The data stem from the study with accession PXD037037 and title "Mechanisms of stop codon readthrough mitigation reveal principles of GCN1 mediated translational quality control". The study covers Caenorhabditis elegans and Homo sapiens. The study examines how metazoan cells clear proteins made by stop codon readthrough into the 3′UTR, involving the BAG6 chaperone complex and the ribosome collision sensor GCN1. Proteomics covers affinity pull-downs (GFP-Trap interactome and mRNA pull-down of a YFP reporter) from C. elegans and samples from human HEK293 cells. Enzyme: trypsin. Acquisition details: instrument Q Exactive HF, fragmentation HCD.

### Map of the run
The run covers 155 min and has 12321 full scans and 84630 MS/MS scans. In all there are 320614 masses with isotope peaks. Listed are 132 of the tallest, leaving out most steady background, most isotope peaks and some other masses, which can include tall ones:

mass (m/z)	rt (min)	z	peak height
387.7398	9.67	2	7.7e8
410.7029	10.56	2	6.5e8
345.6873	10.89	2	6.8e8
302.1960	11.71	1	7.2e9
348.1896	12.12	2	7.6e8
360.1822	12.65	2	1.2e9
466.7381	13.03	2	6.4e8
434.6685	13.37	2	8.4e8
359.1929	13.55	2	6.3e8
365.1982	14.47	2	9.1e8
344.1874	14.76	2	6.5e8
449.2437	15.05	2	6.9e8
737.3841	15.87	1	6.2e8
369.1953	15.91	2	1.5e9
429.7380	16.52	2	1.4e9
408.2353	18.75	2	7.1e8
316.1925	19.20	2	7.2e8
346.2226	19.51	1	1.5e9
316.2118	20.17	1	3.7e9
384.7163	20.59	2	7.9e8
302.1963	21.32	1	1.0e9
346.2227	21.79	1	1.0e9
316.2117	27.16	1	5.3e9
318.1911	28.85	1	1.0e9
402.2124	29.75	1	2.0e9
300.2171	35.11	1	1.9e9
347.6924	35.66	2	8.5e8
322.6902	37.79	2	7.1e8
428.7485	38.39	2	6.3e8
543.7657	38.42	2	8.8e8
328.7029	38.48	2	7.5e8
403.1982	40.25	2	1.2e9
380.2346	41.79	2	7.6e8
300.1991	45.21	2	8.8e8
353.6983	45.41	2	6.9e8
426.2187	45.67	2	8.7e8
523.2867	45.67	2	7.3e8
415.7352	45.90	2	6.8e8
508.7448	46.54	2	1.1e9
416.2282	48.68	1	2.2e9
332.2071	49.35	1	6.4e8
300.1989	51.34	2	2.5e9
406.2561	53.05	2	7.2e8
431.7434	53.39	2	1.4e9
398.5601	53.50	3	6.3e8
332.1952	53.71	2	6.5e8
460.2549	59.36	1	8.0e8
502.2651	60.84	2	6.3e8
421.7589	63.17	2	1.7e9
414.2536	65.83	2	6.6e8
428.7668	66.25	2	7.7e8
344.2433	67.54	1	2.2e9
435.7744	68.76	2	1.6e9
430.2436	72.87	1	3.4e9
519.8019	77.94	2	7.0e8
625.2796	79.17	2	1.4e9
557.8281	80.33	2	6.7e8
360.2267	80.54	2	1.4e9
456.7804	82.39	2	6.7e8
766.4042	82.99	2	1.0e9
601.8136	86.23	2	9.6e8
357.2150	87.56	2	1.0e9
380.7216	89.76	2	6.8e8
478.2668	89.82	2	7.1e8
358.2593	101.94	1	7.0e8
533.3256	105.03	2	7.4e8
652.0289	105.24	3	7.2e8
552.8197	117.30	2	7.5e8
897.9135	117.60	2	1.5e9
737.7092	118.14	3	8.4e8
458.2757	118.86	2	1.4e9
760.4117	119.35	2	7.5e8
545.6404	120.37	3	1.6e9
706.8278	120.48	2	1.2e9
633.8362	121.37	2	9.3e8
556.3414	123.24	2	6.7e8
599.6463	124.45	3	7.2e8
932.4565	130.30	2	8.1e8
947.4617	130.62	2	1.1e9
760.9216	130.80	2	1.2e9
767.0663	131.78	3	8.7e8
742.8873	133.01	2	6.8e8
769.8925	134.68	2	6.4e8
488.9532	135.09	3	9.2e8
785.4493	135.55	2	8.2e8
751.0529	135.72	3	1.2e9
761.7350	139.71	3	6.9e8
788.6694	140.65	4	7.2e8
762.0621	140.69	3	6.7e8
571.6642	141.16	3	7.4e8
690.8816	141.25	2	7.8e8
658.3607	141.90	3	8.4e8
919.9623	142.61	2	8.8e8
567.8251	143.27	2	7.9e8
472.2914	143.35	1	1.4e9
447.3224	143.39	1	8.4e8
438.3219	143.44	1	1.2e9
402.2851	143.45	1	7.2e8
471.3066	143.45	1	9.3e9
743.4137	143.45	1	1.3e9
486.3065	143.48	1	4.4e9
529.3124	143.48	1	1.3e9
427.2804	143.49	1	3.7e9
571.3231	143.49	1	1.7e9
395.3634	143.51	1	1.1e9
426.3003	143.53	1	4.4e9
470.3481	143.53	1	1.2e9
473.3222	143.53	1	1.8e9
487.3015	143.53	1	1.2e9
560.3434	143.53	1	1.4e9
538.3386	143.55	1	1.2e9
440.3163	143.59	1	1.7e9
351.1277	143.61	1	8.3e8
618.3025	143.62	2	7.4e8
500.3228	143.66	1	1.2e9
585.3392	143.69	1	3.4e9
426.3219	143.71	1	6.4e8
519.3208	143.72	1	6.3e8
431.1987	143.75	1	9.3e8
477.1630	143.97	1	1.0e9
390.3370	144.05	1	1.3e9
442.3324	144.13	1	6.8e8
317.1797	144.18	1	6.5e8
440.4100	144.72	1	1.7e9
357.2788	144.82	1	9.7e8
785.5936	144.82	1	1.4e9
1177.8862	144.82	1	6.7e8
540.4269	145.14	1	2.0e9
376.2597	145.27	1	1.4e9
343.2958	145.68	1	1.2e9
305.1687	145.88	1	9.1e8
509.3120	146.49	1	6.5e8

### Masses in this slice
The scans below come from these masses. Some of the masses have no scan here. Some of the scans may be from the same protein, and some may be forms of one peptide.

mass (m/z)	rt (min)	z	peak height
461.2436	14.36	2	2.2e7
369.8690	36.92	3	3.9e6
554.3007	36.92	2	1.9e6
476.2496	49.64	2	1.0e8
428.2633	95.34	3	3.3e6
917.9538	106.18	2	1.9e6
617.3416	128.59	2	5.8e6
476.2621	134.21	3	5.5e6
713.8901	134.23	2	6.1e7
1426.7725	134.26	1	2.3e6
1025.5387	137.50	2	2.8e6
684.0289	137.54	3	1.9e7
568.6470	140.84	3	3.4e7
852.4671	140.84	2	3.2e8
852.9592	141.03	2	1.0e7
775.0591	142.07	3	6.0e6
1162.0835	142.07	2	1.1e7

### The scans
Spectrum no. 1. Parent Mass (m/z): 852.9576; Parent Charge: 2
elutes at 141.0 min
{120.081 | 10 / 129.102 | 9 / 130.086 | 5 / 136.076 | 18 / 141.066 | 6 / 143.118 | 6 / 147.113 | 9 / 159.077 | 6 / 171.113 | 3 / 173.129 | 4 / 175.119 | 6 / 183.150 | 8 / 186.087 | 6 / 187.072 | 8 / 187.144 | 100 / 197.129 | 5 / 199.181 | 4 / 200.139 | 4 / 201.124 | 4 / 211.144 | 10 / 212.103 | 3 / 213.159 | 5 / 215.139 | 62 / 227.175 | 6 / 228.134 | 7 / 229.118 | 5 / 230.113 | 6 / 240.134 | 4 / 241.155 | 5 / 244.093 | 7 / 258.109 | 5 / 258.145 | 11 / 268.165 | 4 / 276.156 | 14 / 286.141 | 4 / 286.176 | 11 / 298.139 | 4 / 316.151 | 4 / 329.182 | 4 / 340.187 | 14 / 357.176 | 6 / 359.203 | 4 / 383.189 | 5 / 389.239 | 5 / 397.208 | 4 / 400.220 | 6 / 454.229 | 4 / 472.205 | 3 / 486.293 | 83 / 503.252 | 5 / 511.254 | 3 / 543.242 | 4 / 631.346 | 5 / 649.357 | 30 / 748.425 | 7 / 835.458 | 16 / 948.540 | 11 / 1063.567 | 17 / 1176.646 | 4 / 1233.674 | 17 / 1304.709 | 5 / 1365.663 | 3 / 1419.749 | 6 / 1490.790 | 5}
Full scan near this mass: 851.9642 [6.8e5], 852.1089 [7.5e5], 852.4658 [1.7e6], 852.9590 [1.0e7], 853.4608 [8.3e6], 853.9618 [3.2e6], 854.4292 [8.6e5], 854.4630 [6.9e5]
Suggested sequence: TLAN(+0.98)AGLDLSVYPLEK, 0.98
Source protein: Vitellogenin-6 (vit-6, P18948)
Ion assignments: 187.14 a2; 486.29 y4; 215.14 b2; 649.36 y5; 136.08 Y immonium; 1233.67 y11; 1063.57 y9; 835.46 y7; 276.16 y2; 340.19 internal PLE; 286.18 b3; 948.54 y8; 258.15 y2-H2O; 211.14 internal PL; 147.11 y1; 129.10 y1-H2O; 183.15 internal PL-CO; 187.07 internal AN(+0.98); 748.43 y6; 244.09 internal N(+0.98)AG; 159.08 internal AN(+0.98)-CO; 1419.75 y13; 357.18 internal N(+0.98)AGL; 143.12 internal GL-CO; 389.24 y3; 258.11 internal AN(+0.98)A; 197.13 b2-H2O; 130.09 y1-NH3; 503.25 internal YPLE; 1304.71 y12; 383.19 b4-H2O; 229.12 internal LD; 631.35 y5-H2O; 1176.65 y10; 316.15 internal DLS; 201.12 internal LS; 268.17 b3-H2O; 286.14 internal GLD; 454.23 b5-H2O; 298.14 internal DLS-H2O; 173.13 internal LS-CO; 171.11 internal GL; 511.25 b6-H2O

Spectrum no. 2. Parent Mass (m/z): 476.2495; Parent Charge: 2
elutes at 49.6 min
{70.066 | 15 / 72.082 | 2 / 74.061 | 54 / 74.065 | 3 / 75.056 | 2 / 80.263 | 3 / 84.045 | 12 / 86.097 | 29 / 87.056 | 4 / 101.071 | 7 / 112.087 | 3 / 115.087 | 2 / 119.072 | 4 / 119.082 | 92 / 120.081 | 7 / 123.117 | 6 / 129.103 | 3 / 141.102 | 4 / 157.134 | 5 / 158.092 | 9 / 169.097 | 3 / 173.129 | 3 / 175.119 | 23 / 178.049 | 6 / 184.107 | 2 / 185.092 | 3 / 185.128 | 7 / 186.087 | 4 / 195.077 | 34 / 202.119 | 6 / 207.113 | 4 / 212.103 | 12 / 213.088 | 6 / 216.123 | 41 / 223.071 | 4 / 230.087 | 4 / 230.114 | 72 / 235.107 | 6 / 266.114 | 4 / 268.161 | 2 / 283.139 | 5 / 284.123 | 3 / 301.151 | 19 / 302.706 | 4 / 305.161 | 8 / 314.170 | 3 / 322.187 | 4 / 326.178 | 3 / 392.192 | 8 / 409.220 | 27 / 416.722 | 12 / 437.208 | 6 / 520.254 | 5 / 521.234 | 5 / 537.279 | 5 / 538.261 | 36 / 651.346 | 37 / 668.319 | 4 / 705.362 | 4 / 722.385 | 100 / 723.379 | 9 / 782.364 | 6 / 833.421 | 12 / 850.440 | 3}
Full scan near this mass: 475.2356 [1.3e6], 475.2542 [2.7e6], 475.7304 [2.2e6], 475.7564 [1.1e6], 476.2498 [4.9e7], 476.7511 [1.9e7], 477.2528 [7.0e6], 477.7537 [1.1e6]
Suggested sequence: TQAIESFR, 0.99
Source protein: Vitellogenin-6 (vit-6, P18948)
Ion assignments: 722.39 y6; 230.11 b2; 74.06 a1; 651.35 y5; 538.26 y4; 86.10 L/I immonium; 409.22 y3; 175.12 y1; 301.15 b3; 416.72 y7-H2O^2; 84.05 E-H2O immonium; 212.10 b2-H2O; 833.42 y7-NH3; 158.09 y1-NH3; 392.19 y3-NH3; 305.16 y2-NH3; 101.07 Q immonium; 120.08 F immonium; 185.13 internal AI; 202.12 a2; 213.09 b2-NH3; 235.11 internal SF; 521.23 y4-NH3; 157.13 internal AI-CO; 520.25 y4-H2O; 283.14 b3-H2O; 322.19 y2; 207.11 internal SF-CO; 705.36 y6-NH3; 284.12 b3-NH3; 314.17 internal AIE; 850.44 y7; 326.18 y5^2; 112.09 R-NH3 immonium

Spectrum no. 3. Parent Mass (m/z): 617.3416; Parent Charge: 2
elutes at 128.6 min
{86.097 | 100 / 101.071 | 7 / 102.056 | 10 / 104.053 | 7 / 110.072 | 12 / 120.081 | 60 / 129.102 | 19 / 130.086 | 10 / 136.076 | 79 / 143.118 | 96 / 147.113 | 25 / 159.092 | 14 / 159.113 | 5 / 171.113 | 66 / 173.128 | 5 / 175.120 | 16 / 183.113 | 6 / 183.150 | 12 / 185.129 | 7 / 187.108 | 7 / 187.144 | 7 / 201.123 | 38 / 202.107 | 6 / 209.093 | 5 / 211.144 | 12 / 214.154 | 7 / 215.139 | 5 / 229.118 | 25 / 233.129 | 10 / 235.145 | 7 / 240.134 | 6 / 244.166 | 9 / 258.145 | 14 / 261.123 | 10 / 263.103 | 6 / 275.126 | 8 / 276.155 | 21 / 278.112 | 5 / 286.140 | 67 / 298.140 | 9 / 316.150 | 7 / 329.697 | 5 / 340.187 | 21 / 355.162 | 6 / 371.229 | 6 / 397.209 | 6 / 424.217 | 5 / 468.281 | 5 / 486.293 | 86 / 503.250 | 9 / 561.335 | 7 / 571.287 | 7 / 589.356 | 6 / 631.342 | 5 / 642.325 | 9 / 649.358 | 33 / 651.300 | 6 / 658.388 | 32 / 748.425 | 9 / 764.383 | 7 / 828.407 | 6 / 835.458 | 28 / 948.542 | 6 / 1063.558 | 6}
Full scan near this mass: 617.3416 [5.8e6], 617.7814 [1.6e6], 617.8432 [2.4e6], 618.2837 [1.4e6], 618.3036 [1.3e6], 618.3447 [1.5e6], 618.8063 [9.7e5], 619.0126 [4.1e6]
Relative to scan 1, this peptide measures about 471.23 Da lighter. Recurring here: that scan's y1, y2, y4, y5, y6, y7 and y8.
Suggested sequence: GLDLSVYPLEK, 0.99
Source protein: Vitellogenin-6 (vit-6, P18948)
Ion assignments: 86.10 L/I immonium; 143.12 a2; 486.29 y4; 136.08 Y immonium; 286.14 b3; 171.11 b2; 201.12 internal LS; 649.36 y5; 835.46 y7; 229.12 internal LD; 147.11 y1; 340.19 internal PLE; 276.16 y2; 129.10 y1-H2O; 258.15 a3; 183.15 internal PL-CO; 211.14 internal PL; 233.13 internal YP-CO; 261.12 internal YP; 130.09 y1-NH3; 102.06 E immonium; 748.43 y6; 503.25 internal YPLE; 298.14 internal DLS-H2O; 187.11 internal SV; 316.15 internal DLS; 371.23 y3-H2O; 183.11 internal LS-H2O; 948.54 y8; 173.13 internal LS-CO; 468.28 y4-H2O; 631.34 y5-H2O; 159.11 internal SV-CO

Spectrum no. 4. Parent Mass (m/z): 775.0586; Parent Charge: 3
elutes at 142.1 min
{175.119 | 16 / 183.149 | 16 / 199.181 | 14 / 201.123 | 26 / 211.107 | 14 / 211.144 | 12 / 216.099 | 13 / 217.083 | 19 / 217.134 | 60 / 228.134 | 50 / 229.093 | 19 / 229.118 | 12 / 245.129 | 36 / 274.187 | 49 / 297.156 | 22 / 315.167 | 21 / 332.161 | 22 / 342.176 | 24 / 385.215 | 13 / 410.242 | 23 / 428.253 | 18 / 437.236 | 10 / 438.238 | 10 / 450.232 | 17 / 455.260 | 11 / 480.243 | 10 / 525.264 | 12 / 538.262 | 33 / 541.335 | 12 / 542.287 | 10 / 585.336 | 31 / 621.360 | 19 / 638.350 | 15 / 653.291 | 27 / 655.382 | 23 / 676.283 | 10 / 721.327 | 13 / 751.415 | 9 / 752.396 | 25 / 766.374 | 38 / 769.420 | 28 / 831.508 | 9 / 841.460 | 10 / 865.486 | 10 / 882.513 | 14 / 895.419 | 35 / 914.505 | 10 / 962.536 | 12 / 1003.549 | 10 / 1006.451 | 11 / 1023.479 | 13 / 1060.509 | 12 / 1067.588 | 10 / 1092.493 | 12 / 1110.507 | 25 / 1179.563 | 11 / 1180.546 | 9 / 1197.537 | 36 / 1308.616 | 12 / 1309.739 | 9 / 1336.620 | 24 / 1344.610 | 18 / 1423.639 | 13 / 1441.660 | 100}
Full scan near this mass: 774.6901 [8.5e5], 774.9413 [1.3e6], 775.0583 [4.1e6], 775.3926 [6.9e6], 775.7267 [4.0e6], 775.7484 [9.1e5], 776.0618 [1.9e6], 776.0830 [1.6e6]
Suggested sequence: VQSLLNNIPFSSQEIDRFES, 0.99
Source protein: Vitellogenin-6 (vit-6, P18948)
Ion assignments: 1441.66 y12; 217.13 internal PF-CO; 228.13 b2; 766.37 y6; 245.13 internal PF; 1197.54 y10; 895.42 y7; 538.26 y4; 769.42 b7; 653.29 y5; 201.12 internal SL; 1110.51 y9; 752.40 b7-NH3; 342.18 internal LNN; 410.24 b4-H2O; 655.38 b6; 332.16 internal PFS; 297.16 b3-H2O; 315.17 b3; 229.09 internal NN; 217.08 y2-H2O; 428.25 b4; 1344.61 y11; 183.15 internal IP-CO; 638.35 b6-NH3; 211.11 b2-NH3; 882.51 b8; 1023.48 y8; 216.10 internal QS; 1423.64 y12-H2O; 721.33 y12^2; 229.12 internal ID; 1092.49 y9-H2O; 962.54 b9-NH3; 541.34 b5; 211.14 internal IP; 1006.45 y8-NH3; 455.26 internal LLNN; 865.49 b8-NH3; 751.42 b7-H2O

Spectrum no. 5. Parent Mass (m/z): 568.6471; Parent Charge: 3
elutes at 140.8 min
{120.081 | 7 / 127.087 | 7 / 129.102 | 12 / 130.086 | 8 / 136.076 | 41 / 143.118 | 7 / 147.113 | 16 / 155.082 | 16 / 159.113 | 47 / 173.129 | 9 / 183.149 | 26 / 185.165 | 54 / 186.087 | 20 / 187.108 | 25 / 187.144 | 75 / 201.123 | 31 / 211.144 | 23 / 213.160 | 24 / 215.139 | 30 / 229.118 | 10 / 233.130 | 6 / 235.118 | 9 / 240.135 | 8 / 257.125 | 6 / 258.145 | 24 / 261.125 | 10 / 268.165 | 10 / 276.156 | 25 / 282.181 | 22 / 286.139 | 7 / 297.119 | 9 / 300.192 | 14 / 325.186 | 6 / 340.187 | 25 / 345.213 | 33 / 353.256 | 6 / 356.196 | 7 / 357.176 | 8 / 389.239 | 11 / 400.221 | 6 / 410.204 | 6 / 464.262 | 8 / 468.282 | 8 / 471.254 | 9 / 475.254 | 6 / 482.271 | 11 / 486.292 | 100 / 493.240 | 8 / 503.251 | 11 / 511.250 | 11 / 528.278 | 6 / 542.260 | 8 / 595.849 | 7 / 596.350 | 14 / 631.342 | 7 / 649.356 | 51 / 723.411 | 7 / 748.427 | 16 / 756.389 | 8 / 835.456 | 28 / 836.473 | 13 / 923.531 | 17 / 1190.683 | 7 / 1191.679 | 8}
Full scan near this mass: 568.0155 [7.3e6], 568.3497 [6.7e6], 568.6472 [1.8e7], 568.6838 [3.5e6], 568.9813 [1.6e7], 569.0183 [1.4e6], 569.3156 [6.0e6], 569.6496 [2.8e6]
Against scan 1, the neutral mass is about 0.98 Da lighter. The peaks in common include scan 1's b2, y1, y2, y3, y4, y5, y6 and y7.
Suggested sequence: TLANAGLDLSVYPLEK, 0.99
Source protein: Vitellogenin-6 (vit-6, P18948)
Ion assignments: 486.29 y4; 187.14 a2; 649.36 y5; 159.11 internal SV-CO; 136.08 Y immonium; 201.12 internal LS; 215.14 b2; 835.46 y7; 183.15 internal PL-CO; 340.19 internal PLE; 276.16 y2; 187.11 internal SV; 258.15 y2-H2O; 211.14 internal PL; 186.09 internal AN; 147.11 y1; 748.43 y6; 129.10 y1-H2O; 511.25 b6-NH3; 503.25 internal YPLE; 389.24 y3; 268.17 b3-H2O; 229.12 internal LD; 261.13 internal YP; 471.25 b5; 173.13 internal LS-CO; 357.18 internal AGLD; 468.28 y4-H2O; 756.39 b8; 130.09 y1-NH3; 631.34 y5-H2O; 286.14 internal GLD; 356.20 internal NAGL; 400.22 b4; 233.13 internal YP-CO; 257.13 internal ANA; 325.19 y5^2; 528.28 b6
Apparently also in the isolation window: VLSVLGPLSIQIHPTK (3+), giving 213.16 b2; 300.19 b3; 345.21 y3; 482.27 y4; 723.41 y6; 923.53 y8; 1190.68 y11

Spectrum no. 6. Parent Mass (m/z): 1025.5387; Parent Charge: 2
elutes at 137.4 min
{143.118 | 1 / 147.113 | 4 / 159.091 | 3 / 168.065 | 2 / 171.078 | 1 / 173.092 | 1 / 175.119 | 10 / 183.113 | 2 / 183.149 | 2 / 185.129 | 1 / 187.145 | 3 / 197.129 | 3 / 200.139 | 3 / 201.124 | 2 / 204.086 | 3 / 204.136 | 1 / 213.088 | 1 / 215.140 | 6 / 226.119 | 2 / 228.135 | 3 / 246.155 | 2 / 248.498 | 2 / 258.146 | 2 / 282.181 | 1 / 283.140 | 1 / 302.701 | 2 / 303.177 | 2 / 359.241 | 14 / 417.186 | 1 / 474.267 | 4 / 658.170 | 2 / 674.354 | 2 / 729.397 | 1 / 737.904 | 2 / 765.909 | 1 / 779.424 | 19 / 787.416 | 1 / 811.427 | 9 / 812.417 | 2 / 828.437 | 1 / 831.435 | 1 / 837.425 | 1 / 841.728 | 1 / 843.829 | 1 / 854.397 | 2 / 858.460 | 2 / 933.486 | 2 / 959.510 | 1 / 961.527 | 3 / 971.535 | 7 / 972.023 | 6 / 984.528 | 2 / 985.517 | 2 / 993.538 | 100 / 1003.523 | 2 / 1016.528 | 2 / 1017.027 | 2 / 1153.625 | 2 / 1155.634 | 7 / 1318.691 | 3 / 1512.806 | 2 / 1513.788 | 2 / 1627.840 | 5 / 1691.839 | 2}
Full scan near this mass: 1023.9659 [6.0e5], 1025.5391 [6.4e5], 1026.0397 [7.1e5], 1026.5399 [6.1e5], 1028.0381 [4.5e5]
Suggested sequence: TLVDM(+15.99)RYPSLAIAEDIAR, 0.99
Source protein: Vitellogenin-6 (vit-6, P18948)
Ion assignments: 993.54 parent-CH4SO^2; 779.42 y14-CH4SO^2; 359.24 y3; 175.12 y1; 811.43 y14^2; 1155.63 y11; 971.54 y9; 215.14 b2; 1627.84 b15-CH4SO; 474.27 y4; 1318.69 y12; 187.15 a2; 197.13 b2-H2O; 1017.03 parent-NH3^2; 737.90 y13^2; 246.16 y2; 1512.81 b14-CH4SO; 1691.84 b15; 674.35 y6; 858.46 y8; 1016.53 parent-H2O^2; 831.44 b7-CH4SO; 837.43 b15-H2O^2; 787.42 y7; 729.40 y13-NH3^2

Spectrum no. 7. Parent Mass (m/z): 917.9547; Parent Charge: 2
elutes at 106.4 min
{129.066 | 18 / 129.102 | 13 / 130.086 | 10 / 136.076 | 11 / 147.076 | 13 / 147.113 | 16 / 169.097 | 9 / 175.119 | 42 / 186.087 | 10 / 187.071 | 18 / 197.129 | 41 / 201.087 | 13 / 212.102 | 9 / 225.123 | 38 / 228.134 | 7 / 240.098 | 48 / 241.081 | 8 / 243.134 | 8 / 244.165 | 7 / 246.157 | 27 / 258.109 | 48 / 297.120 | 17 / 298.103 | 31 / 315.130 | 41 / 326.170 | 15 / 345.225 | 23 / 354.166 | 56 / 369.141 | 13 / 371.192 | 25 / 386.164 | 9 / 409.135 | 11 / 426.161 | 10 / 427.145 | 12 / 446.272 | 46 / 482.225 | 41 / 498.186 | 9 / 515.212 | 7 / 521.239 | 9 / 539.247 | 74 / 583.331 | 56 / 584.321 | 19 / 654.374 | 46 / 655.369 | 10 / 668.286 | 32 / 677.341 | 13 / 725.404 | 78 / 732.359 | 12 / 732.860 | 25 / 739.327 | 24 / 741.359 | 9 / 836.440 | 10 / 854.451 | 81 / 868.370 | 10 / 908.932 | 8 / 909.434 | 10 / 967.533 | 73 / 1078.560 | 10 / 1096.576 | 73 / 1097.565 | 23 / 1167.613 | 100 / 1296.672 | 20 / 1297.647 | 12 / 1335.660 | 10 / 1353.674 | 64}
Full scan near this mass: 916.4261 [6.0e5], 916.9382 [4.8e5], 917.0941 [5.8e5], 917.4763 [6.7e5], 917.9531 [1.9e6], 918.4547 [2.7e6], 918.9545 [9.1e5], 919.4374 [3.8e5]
Suggested sequence: (-17.03)-QIEQGEAELEAAHTVAR, 0.99
Source protein: Vitellogenin-6 (vit-6, P18948)
Ion assignments: 1167.61 y11; 854.45 y8; 725.40 y7; 539.25 b5; 967.53 y9; 1096.58 y10; 1353.67 y13; 354.17 b3; 583.33 y5; 258.11 internal EQ; 240.10 internal EQ-H2O; 446.27 y4; 654.37 y6; 175.12 y1; 482.23 b4; 315.13 internal EQG; 197.13 a2; 225.12 b2; 668.29 b6; 246.16 y2; 371.19 internal IEQ; 732.86 y14-NH3^2; 739.33 b7; 345.23 y3; 187.07 internal GE; 297.12 internal EQG-H2O; 326.17 a3; 677.34 y13^2; 201.09 internal EA; 732.36 y14-H2O^2; 868.37 b8; 909.43 parent-NH3^2; 836.44 y8-H2O; 1078.56 y10-H2O; 1335.66 y13-H2O; 186.09 internal QG; 386.16 internal QGEA; 521.24 b5-H2O; 243.13 internal IE

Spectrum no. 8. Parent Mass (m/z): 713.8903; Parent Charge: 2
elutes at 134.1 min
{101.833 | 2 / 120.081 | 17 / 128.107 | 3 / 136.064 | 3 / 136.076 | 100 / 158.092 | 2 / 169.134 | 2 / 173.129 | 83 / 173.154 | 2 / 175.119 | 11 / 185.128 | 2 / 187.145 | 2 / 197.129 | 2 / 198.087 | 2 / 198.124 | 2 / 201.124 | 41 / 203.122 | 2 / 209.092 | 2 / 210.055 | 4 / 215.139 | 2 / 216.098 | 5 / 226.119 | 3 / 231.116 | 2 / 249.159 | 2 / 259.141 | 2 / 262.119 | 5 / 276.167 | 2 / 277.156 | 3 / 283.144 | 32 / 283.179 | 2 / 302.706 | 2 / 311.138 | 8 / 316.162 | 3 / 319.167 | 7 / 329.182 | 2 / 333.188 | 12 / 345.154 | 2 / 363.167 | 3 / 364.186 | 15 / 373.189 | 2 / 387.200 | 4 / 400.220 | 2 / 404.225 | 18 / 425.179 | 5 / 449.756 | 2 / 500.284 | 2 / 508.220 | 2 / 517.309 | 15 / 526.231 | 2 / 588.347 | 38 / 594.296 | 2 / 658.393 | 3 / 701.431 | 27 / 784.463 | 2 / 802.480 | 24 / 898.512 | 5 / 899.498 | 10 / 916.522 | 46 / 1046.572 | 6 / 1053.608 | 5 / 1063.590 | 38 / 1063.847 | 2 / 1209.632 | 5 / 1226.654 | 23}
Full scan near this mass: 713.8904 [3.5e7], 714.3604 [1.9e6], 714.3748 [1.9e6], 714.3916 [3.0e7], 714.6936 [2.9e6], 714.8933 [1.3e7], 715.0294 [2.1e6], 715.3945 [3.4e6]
Suggested sequence: SIYFNTLALAGTR, 0.99
Source protein: Vitellogenin-6 (vit-6, P18948)
Ion assignments: 136.08 Y immonium; 173.13 a2; 916.52 y9; 201.12 b2; 1063.59 y10; 588.35 y6; 283.14 internal YF-CO; 701.43 y7; 802.48 y8; 1226.65 y11; 404.23 y4; 120.08 F immonium; 364.19 b3; 517.31 y5; 333.19 y3; 175.12 y1; 899.50 y9-NH3; 311.14 internal YF; 1046.57 y10-NH3; 898.51 y9-H2O; 1209.63 y11-NH3; 262.12 internal FN; 425.18 internal YFN; 216.10 internal NT; 387.20 y4-NH3; 363.17 internal FNT; 316.16 y3-NH3; 277.16 internal IY; 197.13 internal TL-H2O; 276.17 y2; 784.46 y8-H2O; 526.23 internal YFNT; 345.15 internal FNT-H2O; 198.09 internal NT-H2O; 185.13 internal LA; 400.22 internal NTLA; 500.28 y5-NH3; 249.16 internal IY-CO; 449.76 y9-H2O^2; 329.18 internal NTL; 158.09 y1-NH3; 187.15 internal TL-CO; 215.14 internal TL; 259.14 y2-NH3

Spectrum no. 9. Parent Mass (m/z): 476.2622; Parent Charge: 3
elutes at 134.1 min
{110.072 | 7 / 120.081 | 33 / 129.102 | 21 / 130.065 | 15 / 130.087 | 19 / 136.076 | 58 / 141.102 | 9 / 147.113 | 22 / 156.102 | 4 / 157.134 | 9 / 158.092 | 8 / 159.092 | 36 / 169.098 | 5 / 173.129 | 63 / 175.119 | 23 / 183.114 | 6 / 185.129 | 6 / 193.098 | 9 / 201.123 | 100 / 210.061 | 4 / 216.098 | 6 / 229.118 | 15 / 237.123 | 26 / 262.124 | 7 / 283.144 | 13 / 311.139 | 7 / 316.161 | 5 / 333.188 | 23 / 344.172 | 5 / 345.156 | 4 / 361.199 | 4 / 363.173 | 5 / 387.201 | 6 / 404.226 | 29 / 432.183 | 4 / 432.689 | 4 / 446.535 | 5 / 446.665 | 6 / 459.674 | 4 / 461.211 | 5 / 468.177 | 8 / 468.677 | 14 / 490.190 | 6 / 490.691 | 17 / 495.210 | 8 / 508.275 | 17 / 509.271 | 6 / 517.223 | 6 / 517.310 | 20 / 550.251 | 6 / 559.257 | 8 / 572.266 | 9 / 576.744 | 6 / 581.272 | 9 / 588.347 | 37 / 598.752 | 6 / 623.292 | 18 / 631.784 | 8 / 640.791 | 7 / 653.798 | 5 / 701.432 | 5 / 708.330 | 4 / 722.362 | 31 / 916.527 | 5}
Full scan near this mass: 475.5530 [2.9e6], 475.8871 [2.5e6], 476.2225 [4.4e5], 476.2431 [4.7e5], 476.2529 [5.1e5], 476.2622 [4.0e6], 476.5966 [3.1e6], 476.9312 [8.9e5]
Same neutral mass as scan 8, at another charge and at about the same time. The peaks in common include that scan's b2, y1, y3, y4, y5, y6, y7 and y9.
Suggested sequence: SIYFNTLALAGTR, 0.99
Source protein: Vitellogenin-6 (vit-6, P18948)
Ion assignments: 201.12 b2; 173.13 a2; 136.08 Y immonium; 588.35 y6; 120.08 F immonium; 404.23 y4; 333.19 y3; 175.12 y1; 517.31 y5; 283.14 internal YF-CO; 157.13 internal LA-CO; 158.09 y1-NH3; 311.14 internal YF; 216.10 internal NT; 183.11 b2-H2O; 185.13 internal LA; 387.20 y4-NH3; 701.43 y7; 316.16 y3-NH3; 916.53 y9; 708.33 b6-H2O

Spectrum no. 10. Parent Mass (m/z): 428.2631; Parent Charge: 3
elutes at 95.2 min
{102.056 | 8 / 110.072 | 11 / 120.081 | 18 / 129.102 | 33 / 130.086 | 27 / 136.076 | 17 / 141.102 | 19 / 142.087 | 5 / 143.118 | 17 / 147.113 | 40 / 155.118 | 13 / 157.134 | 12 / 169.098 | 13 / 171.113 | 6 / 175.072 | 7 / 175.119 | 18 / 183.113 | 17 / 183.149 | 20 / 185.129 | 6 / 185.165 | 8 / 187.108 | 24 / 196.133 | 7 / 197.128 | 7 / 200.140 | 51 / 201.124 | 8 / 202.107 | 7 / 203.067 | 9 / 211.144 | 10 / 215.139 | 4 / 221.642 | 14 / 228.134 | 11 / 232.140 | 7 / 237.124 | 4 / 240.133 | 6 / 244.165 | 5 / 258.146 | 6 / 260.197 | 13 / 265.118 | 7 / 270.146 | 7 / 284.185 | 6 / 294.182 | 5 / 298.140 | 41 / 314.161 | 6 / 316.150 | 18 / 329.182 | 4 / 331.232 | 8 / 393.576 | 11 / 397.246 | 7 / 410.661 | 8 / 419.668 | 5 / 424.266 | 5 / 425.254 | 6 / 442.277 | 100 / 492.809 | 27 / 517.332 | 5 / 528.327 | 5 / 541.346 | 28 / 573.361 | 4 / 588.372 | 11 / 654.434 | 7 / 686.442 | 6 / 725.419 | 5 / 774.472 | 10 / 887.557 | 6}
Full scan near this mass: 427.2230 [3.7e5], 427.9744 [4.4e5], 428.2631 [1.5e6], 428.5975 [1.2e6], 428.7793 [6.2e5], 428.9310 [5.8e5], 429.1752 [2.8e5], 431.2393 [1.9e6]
Suggested sequence: NIAPLK(+58.01)ASVAIK, 0.75
Source protein: Vitellogenin-6 (vit-6, P18948), if the peptide is right
Ion assignments: 200.14 a2; 147.11 y1; 129.10 y1-H2O; 130.09 y1-NH3; 492.81 y9^2; 260.20 y2; 588.37 y6; 228.13 b2; 774.47 y7; 331.23 y3; 397.25 internal PLK(+58.01); 887.56 y8; 258.15 internal ASV; 240.13 internal ASV-H2O; 517.33 y5; 528.33 y10^2; 329.18 internal ASVA

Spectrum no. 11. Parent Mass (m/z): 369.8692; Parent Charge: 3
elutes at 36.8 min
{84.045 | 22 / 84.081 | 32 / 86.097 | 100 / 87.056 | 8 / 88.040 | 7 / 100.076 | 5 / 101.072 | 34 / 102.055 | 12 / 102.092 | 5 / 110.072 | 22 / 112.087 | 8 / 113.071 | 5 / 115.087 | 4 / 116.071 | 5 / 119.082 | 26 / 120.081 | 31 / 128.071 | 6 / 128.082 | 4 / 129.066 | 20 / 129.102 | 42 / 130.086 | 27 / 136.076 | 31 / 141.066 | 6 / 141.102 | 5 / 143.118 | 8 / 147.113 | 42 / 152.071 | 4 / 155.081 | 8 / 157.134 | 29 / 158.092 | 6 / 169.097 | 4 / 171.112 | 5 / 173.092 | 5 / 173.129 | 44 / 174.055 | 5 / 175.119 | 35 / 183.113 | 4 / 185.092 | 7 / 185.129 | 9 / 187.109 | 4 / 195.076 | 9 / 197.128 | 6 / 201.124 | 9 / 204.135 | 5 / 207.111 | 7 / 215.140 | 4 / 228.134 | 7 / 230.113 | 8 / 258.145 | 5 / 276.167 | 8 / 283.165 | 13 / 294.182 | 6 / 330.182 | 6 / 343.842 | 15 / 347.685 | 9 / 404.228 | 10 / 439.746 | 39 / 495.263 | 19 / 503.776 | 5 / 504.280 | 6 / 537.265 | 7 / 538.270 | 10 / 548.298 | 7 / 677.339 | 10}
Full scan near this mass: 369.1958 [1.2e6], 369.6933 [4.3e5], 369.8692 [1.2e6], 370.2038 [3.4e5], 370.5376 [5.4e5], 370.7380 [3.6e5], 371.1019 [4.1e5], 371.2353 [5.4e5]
Compared with scan 2, the neutral mass is about 156.10 Da heavier. Shared peaks include scan 2's b2 and y1. Moved by the same mass, divided by the ion's charge: that scan's y5^2 to 404.23 (y6^2 here).
Suggested sequence: TQAIESFRR, 0.99
Source protein: Vitellogenin-6 (vit-6, P18948)
Ion assignments: 86.10 L/I immonium; 439.75 y7^2; 175.12 y1; 101.07 Q immonium; 120.08 F immonium; 84.05 E-H2O immonium; 495.26 y8-NH3^2; 283.17 y4^2; 102.06 E immonium; 404.23 y6^2; 677.34 y5-NH3; 347.69 y5^2; 112.09 R-NH3 immonium; 230.11 b2; 548.30 y4-NH3; 504.28 y8^2 13C; 158.09 y1-NH3; 503.78 y8^2

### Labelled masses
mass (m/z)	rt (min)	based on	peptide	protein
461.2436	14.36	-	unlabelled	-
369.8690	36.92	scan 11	TQAIESFRR	vit-6
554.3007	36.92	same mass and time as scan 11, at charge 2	TQAIESFRR	vit-6
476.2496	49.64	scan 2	TQAIESFR	vit-6
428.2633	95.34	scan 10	NIAPLK(+58.01)ASVAIK (uncertain)	vit-6, if the peptide is right
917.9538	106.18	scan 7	(-17.03)-QIEQGEAELEAAHTVAR	vit-6
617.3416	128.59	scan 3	GLDLSVYPLEK	vit-6
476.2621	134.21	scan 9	SIYFNTLALAGTR	vit-6
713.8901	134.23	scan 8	SIYFNTLALAGTR	vit-6
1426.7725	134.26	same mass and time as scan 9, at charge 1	SIYFNTLALAGTR	vit-6
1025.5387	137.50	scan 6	TLVDM(+15.99)RYPSLAIAEDIAR	vit-6
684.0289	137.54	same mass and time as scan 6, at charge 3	TLVDM(+15.99)RYPSLAIAEDIAR	vit-6
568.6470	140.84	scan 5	TLANAGLDLSVYPLEK	vit-6
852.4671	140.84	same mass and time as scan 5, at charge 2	TLANAGLDLSVYPLEK	vit-6
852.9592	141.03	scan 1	TLAN(+0.98)AGLDLSVYPLEK	vit-6
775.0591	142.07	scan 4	VQSLLNNIPFSSQEIDRFES	vit-6
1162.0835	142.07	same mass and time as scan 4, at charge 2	VQSLLNNIPFSSQEIDRFES	vit-6

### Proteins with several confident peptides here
- Scans 1, 2, 3, 4, 5, 6, 7, 8, 9 and 11: 8 peptides of Vitellogenin-6 (vit-6, P18948). These scans cover residues 360-376, 410-422, 449-466, 542-557, 570-578 and 663-682 of its 1651 residues. Scan 10 may belong here too.